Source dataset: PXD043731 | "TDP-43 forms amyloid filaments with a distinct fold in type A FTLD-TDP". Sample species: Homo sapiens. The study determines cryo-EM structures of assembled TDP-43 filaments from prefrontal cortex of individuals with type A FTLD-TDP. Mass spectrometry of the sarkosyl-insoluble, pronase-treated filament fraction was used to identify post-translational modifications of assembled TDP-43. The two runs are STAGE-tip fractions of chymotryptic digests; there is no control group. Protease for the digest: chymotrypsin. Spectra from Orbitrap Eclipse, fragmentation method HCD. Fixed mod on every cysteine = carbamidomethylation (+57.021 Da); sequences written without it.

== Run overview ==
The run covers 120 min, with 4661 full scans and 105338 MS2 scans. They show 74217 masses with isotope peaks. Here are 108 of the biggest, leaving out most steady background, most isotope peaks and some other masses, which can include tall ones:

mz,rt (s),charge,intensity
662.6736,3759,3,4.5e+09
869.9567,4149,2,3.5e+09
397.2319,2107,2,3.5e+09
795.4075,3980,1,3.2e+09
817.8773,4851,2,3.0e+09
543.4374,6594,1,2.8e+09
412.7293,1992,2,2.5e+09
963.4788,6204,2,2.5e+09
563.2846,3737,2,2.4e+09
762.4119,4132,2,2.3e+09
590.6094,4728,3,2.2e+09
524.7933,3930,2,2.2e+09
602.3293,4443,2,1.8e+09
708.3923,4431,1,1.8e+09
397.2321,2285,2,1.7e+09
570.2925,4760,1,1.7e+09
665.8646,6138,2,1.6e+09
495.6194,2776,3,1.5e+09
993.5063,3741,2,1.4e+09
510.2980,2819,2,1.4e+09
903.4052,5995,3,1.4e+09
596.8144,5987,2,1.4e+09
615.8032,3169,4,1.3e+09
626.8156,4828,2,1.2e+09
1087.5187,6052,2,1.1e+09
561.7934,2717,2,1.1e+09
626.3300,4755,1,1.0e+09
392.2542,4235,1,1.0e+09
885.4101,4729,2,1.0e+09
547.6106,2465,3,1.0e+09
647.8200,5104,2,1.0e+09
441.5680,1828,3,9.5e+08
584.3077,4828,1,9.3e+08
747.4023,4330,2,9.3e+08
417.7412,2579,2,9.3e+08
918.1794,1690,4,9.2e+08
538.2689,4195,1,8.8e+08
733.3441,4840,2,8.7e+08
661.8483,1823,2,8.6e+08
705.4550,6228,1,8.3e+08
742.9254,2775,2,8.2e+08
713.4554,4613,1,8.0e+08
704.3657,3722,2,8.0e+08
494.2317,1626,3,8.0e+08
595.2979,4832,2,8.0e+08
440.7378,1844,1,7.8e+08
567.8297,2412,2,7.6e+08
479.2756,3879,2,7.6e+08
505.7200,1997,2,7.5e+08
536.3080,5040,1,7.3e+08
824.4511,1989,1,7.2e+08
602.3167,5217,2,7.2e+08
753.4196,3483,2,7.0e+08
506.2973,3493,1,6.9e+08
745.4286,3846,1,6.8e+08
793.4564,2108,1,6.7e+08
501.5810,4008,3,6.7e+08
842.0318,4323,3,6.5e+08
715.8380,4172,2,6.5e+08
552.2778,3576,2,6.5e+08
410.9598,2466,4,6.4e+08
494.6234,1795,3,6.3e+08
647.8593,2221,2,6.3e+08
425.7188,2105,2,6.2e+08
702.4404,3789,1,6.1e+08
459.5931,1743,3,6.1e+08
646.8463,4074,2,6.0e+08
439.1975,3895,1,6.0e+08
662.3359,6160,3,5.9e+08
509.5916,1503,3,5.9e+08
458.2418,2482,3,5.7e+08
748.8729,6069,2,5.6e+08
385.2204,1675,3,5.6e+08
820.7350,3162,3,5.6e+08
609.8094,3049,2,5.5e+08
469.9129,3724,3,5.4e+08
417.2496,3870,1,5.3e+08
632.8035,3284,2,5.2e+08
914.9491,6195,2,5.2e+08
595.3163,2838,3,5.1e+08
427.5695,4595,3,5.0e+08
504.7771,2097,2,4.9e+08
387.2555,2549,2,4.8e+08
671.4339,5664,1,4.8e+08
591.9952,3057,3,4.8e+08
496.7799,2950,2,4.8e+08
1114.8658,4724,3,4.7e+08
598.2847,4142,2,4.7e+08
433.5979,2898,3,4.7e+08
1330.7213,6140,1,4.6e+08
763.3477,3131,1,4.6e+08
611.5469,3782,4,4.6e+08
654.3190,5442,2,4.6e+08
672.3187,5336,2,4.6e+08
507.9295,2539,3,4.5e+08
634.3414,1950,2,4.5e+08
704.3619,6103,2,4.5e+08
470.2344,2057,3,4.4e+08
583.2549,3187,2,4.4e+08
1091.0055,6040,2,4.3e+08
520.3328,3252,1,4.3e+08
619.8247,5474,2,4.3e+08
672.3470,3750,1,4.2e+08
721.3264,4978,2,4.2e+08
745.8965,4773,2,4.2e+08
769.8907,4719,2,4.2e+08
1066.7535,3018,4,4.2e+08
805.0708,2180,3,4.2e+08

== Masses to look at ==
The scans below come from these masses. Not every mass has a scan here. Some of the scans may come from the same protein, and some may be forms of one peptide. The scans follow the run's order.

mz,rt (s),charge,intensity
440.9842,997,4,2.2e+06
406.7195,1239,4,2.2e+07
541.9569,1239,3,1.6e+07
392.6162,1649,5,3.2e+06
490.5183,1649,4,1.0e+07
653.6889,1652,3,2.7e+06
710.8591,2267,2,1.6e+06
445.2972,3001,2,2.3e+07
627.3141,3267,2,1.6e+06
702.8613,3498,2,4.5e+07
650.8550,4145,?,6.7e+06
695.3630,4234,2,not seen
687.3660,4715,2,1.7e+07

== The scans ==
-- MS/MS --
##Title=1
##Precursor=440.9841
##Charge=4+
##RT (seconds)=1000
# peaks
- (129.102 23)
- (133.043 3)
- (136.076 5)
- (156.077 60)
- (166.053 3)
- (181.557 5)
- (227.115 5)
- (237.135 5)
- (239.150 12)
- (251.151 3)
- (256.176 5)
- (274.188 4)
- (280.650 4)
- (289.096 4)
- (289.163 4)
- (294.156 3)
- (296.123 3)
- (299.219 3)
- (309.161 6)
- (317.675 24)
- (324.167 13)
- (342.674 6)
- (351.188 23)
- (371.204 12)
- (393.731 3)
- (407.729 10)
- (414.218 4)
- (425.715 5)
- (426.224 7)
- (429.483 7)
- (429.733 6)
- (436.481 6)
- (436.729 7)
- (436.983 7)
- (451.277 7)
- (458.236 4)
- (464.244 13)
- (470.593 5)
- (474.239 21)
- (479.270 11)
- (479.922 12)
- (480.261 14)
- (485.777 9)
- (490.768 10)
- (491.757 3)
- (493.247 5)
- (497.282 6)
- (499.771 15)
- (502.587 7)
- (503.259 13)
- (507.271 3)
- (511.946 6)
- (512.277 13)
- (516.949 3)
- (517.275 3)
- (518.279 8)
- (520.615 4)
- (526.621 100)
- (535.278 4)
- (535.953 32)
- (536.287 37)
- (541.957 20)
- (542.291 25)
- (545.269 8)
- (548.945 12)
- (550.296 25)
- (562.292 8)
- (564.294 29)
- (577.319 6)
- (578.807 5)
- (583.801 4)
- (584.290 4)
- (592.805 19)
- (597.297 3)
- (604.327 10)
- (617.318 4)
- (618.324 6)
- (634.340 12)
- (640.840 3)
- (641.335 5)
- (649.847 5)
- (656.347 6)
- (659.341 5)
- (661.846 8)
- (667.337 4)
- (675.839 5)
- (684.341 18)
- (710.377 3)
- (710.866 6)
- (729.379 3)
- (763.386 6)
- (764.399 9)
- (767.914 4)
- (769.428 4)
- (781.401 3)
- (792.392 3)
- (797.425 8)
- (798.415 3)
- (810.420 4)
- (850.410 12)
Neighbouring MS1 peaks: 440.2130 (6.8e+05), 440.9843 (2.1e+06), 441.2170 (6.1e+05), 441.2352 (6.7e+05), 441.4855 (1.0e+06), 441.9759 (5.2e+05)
Peptide: VRDSSRLPSEGPRPAH [very strong, 99%]
Protein: Flavin reductase (NADPH) (BLVRB, P30043)
Assigned peaks:
y1: 156.077
b15(3+) M+1: 536.287
b15(3+): 535.953
b10(2+): 564.294
y6(2+): 317.675
b6(2+): 351.188
y9(2+): 474.239
b11(2+): 592.805
b6-NH3: 684.341
b9(2+): 499.771
b13(3+) M+1: 480.261
b14(3+): 512.277
y13(3+): 464.244
y3: 324.167
b13(3+): 479.922
b2-NH3: 239.150
y6: 634.340
y8: 850.410
b3: 371.204
b7(2+): 407.729
b9-H2O(2+): 490.768
b7-NH3: 797.425
b5: 545.269
y14(3+): 502.587
p-NH3(4+) M+1: 436.983
p-NH3(4+): 436.729
y7: 763.386
b6-NH3(2+): 342.674
b13-NH3(2+): 710.866
y5: 577.319
p-H2O(4+): 436.481
y6-NH3(2+): 309.161
y8(2+): 425.715
y2: 227.115
b2: 256.176
b12(2+): 641.335
b11-NH3(2+): 584.290
b14(2+): 767.914
y5-NH3(2+): 280.650
b11-H2O(2+): 583.801
b4: 458.236
y5(2+): 289.163
y6-NH3: 617.318
a5: 517.275
b13-H2O(2+): 710.377

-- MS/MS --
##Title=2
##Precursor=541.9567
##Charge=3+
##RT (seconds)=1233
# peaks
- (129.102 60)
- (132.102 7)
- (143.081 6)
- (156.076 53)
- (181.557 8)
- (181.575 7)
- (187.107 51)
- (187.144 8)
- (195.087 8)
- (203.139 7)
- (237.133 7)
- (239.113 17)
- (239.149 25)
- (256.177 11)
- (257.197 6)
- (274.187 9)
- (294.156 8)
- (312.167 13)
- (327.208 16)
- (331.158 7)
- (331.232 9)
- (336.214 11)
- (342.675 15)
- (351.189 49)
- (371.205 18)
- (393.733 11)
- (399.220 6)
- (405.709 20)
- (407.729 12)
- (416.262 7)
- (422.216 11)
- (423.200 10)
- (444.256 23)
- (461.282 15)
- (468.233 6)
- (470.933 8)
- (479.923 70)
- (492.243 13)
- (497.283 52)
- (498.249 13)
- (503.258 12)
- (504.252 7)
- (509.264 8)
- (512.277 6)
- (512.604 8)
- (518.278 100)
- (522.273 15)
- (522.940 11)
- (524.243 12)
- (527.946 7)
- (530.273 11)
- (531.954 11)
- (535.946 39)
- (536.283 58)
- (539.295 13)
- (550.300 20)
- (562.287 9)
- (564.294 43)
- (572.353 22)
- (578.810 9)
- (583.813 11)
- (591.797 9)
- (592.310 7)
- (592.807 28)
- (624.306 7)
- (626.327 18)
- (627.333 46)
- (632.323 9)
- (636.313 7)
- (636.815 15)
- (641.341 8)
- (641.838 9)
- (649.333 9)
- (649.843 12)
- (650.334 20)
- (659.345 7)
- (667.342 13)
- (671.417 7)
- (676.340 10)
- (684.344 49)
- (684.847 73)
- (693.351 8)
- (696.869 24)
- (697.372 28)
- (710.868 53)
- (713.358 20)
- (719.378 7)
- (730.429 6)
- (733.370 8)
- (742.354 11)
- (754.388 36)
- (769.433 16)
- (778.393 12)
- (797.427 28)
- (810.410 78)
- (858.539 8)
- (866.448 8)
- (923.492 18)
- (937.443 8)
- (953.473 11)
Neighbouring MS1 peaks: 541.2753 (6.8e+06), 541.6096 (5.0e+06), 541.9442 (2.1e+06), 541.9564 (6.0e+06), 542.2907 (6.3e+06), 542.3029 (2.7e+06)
Compared with scan 1, the neutral mass is about 137.06 Da lighter. Recurring here: scan 1's b2, b3, b6(2+), b7(2+), b10(2+) and b11(2+). Shifted by that mass, divided by the ion's charge: scan 1's y3 to 187.107 (y2 here), y6 to 497.283 (y5 here), y7 to 626.327 (y6 here), y8 to 713.358 (y7 here), y9(2+) to 405.709 (y8(2+) here).
Peptide: VRDSSRLPSEGPRPA [very strong, 99%]
Protein: Flavin reductase (NADPH) (BLVRB, P30043)
Assigned peaks:
y8: 810.410
y13(2+): 684.847
p-NH3(3+): 536.283
b13-NH3(2+): 710.868
y5: 497.283
y2: 187.107
b6(2+): 351.189
b6-NH3: 684.344
y12(2+): 627.333
b10(2+): 564.294
y14-NH3(2+): 754.388
b11(2+): 592.807
b7-NH3: 797.427
b2-NH3: 239.149
int(SSRL): 444.256
y8(2+): 405.709
y7: 713.358
y6: 626.327
y9: 923.492
b3: 371.205
b6-NH3(2+): 342.675
b7(2+): 407.729
b2: 256.177
y11(2+): 583.813
y13-NH3(2+): 676.340
b12-H2O(2+): 632.323
int(PSEGPR): 624.306
b13(2+): 719.378
b7-NH3(2+): 399.220

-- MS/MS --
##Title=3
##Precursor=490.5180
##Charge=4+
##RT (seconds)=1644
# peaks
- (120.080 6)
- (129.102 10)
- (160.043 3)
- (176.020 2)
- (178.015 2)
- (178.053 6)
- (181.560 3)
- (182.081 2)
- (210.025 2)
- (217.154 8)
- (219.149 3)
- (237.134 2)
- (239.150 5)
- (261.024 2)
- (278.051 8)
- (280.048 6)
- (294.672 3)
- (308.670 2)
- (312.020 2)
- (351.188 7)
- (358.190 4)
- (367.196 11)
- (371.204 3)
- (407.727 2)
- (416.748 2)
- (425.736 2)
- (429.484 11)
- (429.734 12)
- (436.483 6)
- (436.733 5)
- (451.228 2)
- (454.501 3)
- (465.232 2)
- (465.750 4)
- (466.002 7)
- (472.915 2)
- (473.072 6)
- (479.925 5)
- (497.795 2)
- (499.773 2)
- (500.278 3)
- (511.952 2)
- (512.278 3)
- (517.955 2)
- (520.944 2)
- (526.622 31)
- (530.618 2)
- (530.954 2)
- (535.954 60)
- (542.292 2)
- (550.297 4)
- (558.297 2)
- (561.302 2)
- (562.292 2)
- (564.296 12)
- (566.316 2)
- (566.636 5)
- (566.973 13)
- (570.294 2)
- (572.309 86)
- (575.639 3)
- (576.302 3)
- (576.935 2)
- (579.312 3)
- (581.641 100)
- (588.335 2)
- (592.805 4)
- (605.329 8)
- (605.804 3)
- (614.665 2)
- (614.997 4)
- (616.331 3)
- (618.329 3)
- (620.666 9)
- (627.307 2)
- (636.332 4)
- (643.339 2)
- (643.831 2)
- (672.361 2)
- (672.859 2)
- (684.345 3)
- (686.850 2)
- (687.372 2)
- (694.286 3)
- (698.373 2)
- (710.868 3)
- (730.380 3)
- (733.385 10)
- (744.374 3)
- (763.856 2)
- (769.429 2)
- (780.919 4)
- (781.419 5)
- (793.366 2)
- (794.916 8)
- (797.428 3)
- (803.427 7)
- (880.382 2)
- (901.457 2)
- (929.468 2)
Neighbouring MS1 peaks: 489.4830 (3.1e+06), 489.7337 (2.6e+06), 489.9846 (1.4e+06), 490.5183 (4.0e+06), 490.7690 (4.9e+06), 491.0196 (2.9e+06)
Against scan 1, this peptide measures about 198.14 Da heavier. The peaks in common include scan 1's b6(2+), b7(2+), b9(2+), b10(2+), b11(2+), b13(3+), b14(3+) and b15(3+). Shifted by that mass, divided by the ion's charge: that scan's y6(2+) to 416.748 (y8(2+) here).
Peptide: VRDSSRLPSEGPRPAHVV [very strong, 99%]
Protein: Flavin reductase (NADPH) (BLVRB, P30043)
Assigned peaks:
b16(3+): 581.641
b15(3+): 535.954
b10(2+): 564.296
y17(3+): 620.666
y2: 217.154
b15(2+): 803.427
b6(2+): 351.188
y17(4+) M+1: 466.002
b2-NH3(2+): 120.080
b13(3+): 479.925
b2-NH3: 239.150
y17(4+): 465.750
b17(3+) M+1: 614.997
b11(2+): 592.805
b13-NH3(2+): 710.868
b6-NH3: 684.345
b3: 371.204
b14(3+): 512.278
b7-NH3: 797.428
b17(3+): 614.665
b9(2+): 499.773
b7(2+): 407.727
y8(2+): 416.748

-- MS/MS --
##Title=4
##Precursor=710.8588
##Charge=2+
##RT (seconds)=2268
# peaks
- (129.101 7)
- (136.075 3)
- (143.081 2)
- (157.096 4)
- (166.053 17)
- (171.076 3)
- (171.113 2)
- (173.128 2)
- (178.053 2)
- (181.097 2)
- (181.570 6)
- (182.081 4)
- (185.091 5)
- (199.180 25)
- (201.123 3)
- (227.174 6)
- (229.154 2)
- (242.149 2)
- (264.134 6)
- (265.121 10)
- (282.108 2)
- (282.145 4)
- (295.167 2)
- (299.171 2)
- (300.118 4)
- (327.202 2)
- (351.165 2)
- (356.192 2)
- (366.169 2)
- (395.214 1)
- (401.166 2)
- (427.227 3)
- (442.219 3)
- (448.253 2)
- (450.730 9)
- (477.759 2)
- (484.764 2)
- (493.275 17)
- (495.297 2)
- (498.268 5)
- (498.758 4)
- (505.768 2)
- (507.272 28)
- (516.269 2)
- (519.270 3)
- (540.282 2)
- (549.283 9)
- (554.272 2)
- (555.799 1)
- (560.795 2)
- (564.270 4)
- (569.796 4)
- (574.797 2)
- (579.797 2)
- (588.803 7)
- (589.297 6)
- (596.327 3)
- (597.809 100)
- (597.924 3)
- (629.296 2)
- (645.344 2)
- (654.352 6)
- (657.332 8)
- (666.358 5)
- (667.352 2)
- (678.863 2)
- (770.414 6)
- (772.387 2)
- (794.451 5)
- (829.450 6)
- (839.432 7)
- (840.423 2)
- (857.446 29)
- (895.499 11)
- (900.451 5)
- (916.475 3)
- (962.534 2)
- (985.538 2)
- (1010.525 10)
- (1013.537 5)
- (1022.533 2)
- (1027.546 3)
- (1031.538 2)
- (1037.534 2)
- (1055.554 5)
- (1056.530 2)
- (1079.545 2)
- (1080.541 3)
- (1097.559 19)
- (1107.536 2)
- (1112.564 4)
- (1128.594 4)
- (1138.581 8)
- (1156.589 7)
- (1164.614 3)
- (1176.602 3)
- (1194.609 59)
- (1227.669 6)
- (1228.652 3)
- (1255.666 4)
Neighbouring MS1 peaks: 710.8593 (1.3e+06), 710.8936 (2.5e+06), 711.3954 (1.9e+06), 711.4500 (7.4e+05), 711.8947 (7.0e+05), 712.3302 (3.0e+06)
Peptide: LGTRNDLSPTTVM[Oxidation] [very strong, 99%]
Protein: Flavin reductase (NADPH) (BLVRB, P30043)
Assigned peaks:
b8: 857.446
y1: 166.053
y2: 265.121
b6: 657.332
b11-H2O: 1138.581
b11: 1156.589
b8-H2O: 839.432
a12: 1227.669
b7: 770.414
a8: 829.450
b10: 1055.554
b11-H2O(2+): 569.796
b12: 1255.666
a11: 1128.594
y5: 564.270
a10: 1027.546
y2-CH4SO: 201.123
b10-H2O(2+): 519.270
b8-NH3: 840.423
b2: 171.113
b9(2+): 477.759
b10-H2O: 1037.534
y3: 366.169
p-CH4SO(2+): 678.863

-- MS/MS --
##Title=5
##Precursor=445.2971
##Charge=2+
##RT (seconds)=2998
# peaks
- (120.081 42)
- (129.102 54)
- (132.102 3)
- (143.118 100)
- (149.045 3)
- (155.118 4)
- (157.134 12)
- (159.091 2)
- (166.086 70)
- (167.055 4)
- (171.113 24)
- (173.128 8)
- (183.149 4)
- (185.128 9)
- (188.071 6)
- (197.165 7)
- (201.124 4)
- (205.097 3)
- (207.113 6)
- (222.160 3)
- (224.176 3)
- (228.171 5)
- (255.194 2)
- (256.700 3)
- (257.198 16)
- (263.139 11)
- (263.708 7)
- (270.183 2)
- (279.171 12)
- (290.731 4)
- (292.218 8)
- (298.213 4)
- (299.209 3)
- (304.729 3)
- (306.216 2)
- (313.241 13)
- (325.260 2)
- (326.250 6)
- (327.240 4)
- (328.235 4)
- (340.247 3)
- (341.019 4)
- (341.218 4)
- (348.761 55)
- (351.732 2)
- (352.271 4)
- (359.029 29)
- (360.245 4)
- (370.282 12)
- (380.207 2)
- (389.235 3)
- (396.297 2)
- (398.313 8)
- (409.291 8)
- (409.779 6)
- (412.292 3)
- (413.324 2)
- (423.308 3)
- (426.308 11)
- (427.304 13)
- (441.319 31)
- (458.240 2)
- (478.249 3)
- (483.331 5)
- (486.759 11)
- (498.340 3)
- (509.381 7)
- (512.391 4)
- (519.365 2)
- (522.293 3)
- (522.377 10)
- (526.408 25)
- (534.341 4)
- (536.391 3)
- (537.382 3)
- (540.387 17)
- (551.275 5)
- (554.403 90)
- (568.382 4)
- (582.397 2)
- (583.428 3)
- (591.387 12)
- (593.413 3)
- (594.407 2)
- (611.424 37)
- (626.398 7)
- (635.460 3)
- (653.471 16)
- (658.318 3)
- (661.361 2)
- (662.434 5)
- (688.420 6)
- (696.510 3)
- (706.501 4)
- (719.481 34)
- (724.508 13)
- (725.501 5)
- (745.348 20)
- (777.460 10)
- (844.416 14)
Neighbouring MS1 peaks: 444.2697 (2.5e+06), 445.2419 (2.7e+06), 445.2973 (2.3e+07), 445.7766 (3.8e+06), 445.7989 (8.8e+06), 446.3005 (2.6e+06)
Peptide: AVKKIAIF [very strong, 99%]
Protein: Flavin reductase (NADPH) (BLVRB, P30043)
Assigned peaks:
a2: 143.118
y1: 166.086
Imm-F: 120.081
b6: 611.424
y6: 719.481
int(KKIA): 441.319
b2: 171.113
b5: 540.387
b7: 724.508
b4: 427.304
y2: 279.171
int(KKI): 370.282
y5: 591.387
int(KIAI): 426.308
b5-H2O: 522.377
b4-H2O: 409.291
y7(2+): 409.779
a5: 512.391
y6(2+): 360.245
int(IAI): 298.213
b7-H2O: 706.501
b3: 299.209
b6-H2O: 593.413
a6: 583.428
a7: 696.510
b6(2+): 306.216
y6-NH3(2+): 351.732

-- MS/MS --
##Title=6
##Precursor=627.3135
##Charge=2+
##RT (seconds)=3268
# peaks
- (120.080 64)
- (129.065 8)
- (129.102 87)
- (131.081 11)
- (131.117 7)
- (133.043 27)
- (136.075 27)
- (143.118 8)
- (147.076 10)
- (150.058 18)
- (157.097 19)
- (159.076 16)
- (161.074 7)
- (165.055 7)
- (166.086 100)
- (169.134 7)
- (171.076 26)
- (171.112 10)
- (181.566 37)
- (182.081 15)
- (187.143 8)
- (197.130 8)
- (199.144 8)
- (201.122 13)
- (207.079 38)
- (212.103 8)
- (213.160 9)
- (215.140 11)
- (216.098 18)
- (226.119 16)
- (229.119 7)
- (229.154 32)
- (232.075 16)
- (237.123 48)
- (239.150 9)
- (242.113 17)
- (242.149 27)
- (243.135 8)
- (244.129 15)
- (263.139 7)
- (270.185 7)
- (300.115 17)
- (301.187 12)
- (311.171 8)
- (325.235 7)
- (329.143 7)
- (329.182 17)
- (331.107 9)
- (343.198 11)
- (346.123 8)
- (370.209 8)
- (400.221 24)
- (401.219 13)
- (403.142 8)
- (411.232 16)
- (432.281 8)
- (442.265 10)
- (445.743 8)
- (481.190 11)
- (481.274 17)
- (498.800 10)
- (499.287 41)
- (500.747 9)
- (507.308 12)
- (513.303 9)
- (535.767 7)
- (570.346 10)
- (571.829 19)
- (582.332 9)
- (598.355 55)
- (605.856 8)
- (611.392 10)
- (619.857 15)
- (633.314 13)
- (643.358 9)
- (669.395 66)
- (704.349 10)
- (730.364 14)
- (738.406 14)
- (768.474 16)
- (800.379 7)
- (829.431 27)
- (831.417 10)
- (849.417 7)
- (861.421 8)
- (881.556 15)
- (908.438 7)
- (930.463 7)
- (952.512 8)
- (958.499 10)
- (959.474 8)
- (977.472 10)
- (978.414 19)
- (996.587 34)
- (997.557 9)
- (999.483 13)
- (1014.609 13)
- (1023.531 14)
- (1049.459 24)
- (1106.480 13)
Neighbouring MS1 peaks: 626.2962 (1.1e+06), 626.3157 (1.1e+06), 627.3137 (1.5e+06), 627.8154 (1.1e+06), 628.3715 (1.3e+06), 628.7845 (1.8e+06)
Peptide: GVDKVVACTSAF [very strong, 99%]
Protein: Flavin reductase (NADPH) (BLVRB, P30043)
Assigned peaks:
y1: 166.086
a2: 129.102
b7: 669.395
Imm-F: 120.080
b6: 598.355
y2: 237.123
b5: 499.287
b8: 829.431
Imm-C(cam): 133.043
b4: 400.221
b2: 157.097
b5-H2O: 481.274
a3: 244.129
b10-H2O: 999.483
int(VDK): 343.198
int(VDKV): 442.265
b10-NH3(2+): 500.747
b9: 930.463
b11-H2O(2+): 535.767

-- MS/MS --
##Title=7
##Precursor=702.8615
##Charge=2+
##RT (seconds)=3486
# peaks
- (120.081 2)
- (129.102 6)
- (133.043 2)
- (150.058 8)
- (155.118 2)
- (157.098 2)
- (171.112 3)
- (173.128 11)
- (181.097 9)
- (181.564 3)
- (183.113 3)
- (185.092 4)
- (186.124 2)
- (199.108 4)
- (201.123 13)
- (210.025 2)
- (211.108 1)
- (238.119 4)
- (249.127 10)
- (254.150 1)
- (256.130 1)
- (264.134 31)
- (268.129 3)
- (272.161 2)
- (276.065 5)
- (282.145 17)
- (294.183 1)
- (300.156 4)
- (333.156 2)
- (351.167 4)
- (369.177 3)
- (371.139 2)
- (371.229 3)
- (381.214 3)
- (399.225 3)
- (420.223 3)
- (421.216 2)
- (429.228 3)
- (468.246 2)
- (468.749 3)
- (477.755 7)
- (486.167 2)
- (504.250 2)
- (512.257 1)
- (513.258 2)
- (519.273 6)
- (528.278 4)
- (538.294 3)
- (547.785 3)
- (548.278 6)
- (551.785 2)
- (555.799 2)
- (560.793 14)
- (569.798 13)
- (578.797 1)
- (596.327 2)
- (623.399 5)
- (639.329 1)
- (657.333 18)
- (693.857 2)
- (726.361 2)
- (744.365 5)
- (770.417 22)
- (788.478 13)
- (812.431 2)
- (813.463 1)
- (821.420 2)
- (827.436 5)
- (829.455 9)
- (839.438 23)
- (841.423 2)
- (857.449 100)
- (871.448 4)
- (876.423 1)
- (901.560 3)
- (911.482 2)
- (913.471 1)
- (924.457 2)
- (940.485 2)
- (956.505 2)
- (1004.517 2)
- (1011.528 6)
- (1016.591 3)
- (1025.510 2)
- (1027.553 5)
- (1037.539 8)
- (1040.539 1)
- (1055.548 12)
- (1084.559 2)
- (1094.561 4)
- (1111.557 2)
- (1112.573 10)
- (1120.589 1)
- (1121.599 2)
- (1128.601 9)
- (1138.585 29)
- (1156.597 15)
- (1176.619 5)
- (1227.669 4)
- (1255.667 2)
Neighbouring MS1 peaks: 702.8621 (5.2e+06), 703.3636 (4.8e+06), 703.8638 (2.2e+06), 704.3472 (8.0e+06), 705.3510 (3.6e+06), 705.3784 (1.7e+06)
Relative to scan 4, the neutral mass is about 15.99 Da lighter. Shared peaks include that scan's b2, b6, b7, b8, b9(2+), b10, b11 and b12. Moved by the same mass: that scan's y1 to 150.058, y2 to 249.127, y5 to 548.278.
Peptide: LGTRNDLSPTTVM [very strong, 99%]
Protein: Flavin reductase (NADPH) (BLVRB, P30043)
Assigned peaks:
b8: 857.449
b11-H2O: 1138.585
b8-H2O: 839.438
b7: 770.417
b6: 657.333
int(PTT-H2O): 282.145
b11: 1156.597
int(LS): 201.123
b11-H2O(2+): 569.798
b10: 1055.548
int(LS-CO): 173.128
y2: 249.127
a11: 1128.601
a8: 829.455
int(PT-H2O): 181.097
b10-H2O: 1037.539
y1: 150.058
b9(2+): 477.755
y5: 548.278
b10-H2O(2+): 519.273
a10: 1027.553
int(PTT): 300.156
int(SP): 185.092
int(PT): 199.108
b10(2+): 528.278
a12: 1227.669
b8-H2O(2+): 420.223
b8(2+): 429.228
b2: 171.112
b9-H2O(2+): 468.749
int(LSPT): 399.225
int(LS-H2O): 183.113
b12: 1255.667
p-H2O(2+): 693.857
int(SP-CO): 157.098
b3: 272.161
b3-H2O: 254.150
b11(2+): 578.797

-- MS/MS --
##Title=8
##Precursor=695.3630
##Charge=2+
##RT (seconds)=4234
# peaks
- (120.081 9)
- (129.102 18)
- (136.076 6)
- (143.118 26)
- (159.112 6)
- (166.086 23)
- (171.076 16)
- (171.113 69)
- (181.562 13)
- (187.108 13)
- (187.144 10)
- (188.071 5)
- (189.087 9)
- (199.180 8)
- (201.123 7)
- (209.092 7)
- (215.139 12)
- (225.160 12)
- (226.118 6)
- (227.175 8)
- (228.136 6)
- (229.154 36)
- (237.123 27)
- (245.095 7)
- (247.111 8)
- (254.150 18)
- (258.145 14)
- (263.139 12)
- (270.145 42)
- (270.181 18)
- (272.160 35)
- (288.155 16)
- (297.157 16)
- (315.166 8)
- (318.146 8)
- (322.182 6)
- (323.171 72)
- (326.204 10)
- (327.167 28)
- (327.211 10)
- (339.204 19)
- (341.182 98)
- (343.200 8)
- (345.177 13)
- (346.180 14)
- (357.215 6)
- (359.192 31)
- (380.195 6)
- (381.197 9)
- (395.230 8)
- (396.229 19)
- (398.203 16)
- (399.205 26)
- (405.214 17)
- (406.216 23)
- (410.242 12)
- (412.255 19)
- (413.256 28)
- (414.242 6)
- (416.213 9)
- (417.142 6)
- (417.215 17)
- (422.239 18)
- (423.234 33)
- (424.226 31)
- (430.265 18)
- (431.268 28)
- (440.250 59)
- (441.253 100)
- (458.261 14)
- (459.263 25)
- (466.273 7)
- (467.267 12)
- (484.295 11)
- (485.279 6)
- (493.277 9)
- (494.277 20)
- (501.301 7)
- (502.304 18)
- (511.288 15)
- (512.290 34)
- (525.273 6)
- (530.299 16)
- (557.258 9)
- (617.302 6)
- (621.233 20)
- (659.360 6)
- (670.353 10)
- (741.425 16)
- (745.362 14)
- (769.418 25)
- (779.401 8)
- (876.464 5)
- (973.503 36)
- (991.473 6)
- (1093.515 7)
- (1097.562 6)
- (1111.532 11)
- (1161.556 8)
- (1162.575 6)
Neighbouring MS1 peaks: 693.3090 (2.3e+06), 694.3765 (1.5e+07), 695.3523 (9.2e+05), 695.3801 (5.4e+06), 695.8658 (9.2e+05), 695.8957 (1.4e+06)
Peptide: VAVM[Oxidation]PPHIGDQPL [very strong, 99%]
Protein: Flavin reductase (NADPH) (BLVRB, P30043)
Assigned peaks:
b2: 171.113
y9: 973.503
y2: 229.154
a2: 143.118
b4-H2O: 399.205
y3-H2O: 339.204
b3: 270.181
b8-H2O(2+): 422.239
b4: 417.215
y7-H2O(2+): 381.197
y7: 779.401
b11: 1161.556
y3: 357.215
y8: 876.464

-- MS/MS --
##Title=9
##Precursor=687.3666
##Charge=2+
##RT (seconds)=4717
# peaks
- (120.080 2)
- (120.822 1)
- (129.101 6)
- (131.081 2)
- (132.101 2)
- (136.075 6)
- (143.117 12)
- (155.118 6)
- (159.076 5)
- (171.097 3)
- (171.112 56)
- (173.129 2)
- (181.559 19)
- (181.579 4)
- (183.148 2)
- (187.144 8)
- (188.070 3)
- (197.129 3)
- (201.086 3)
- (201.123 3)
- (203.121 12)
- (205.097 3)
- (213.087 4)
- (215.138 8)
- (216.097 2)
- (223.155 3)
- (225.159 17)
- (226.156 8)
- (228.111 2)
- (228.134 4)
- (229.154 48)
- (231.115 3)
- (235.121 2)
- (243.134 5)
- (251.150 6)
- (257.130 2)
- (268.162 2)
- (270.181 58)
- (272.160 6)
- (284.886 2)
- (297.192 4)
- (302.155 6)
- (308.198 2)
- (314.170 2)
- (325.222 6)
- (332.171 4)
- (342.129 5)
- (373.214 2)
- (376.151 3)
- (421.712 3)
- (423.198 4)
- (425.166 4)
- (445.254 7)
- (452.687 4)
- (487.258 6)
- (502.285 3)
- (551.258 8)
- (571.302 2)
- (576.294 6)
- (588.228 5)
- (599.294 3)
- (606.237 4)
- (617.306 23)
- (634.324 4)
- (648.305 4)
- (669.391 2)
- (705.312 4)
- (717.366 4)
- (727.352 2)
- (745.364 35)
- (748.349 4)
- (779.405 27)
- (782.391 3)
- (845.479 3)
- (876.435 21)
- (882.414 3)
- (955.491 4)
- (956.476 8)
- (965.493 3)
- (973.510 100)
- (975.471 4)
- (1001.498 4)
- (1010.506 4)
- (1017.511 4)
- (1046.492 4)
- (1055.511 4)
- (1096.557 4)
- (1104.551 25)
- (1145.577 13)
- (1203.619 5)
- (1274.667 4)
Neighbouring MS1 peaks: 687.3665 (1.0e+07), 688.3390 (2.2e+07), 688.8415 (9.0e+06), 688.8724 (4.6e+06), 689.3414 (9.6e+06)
Against scan 8, this peptide measures about 15.99 Da lighter. Recurring here: that scan's b2, b3, y2, y7 and y9. Moved by the same mass: that scan's b11 to 1145.577.
Peptide: VAVMPPHIGDQPL [very strong, 99%]
Protein: Flavin reductase (NADPH) (BLVRB, P30043)
Assigned peaks:
y9: 973.510
b3: 270.181
b2: 171.112
y2: 229.154
y7: 779.405
y10: 1104.551
int(PPHIGD): 617.306
b11: 1145.577
a2: 143.117
int(VM-CO): 203.121
y9-NH3: 956.476
int(PPHI): 445.254
y9(2+): 487.258
int(HI): 251.150
int(AVM): 302.155
y11: 1203.619
int(PHIGDQ): 648.305
y9-H2O: 955.491
int(HIGD): 423.198
y12: 1274.667
int(PPH): 332.171
b10: 1017.511
int(HI-CO): 223.155
int(VM): 231.115
b8: 845.479
int(PH): 235.121
y1: 132.101

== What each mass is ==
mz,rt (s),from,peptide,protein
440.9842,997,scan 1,VRDSSRLPSEGPRPAH,BLVRB
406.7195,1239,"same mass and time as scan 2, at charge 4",VRDSSRLPSEGPRPA,BLVRB
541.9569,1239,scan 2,VRDSSRLPSEGPRPA,BLVRB
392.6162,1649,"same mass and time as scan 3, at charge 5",VRDSSRLPSEGPRPAHVV,BLVRB
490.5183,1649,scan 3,VRDSSRLPSEGPRPAHVV,BLVRB
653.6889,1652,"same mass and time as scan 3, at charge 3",VRDSSRLPSEGPRPAHVV,BLVRB
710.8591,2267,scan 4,LGTRNDLSPTTVM[Oxidation],BLVRB
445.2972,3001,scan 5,AVKKIAIF,BLVRB
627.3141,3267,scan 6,GVDKVVACTSAF,BLVRB
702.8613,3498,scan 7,LGTRNDLSPTTVM,BLVRB
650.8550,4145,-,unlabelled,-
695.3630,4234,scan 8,VAVM[Oxidation]PPHIGDQPL,BLVRB
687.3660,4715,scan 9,VAVMPPHIGDQPL,BLVRB

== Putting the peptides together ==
- Scans 1, 2, 3, 4, 5, 6, 7, 8 and 9: 7 peptides of Flavin reductase (NADPH) (BLVRB, P30043). These scans cover residues 2-9, 34-51, 75-87, 102-113 and 147-159 of its 206 residues.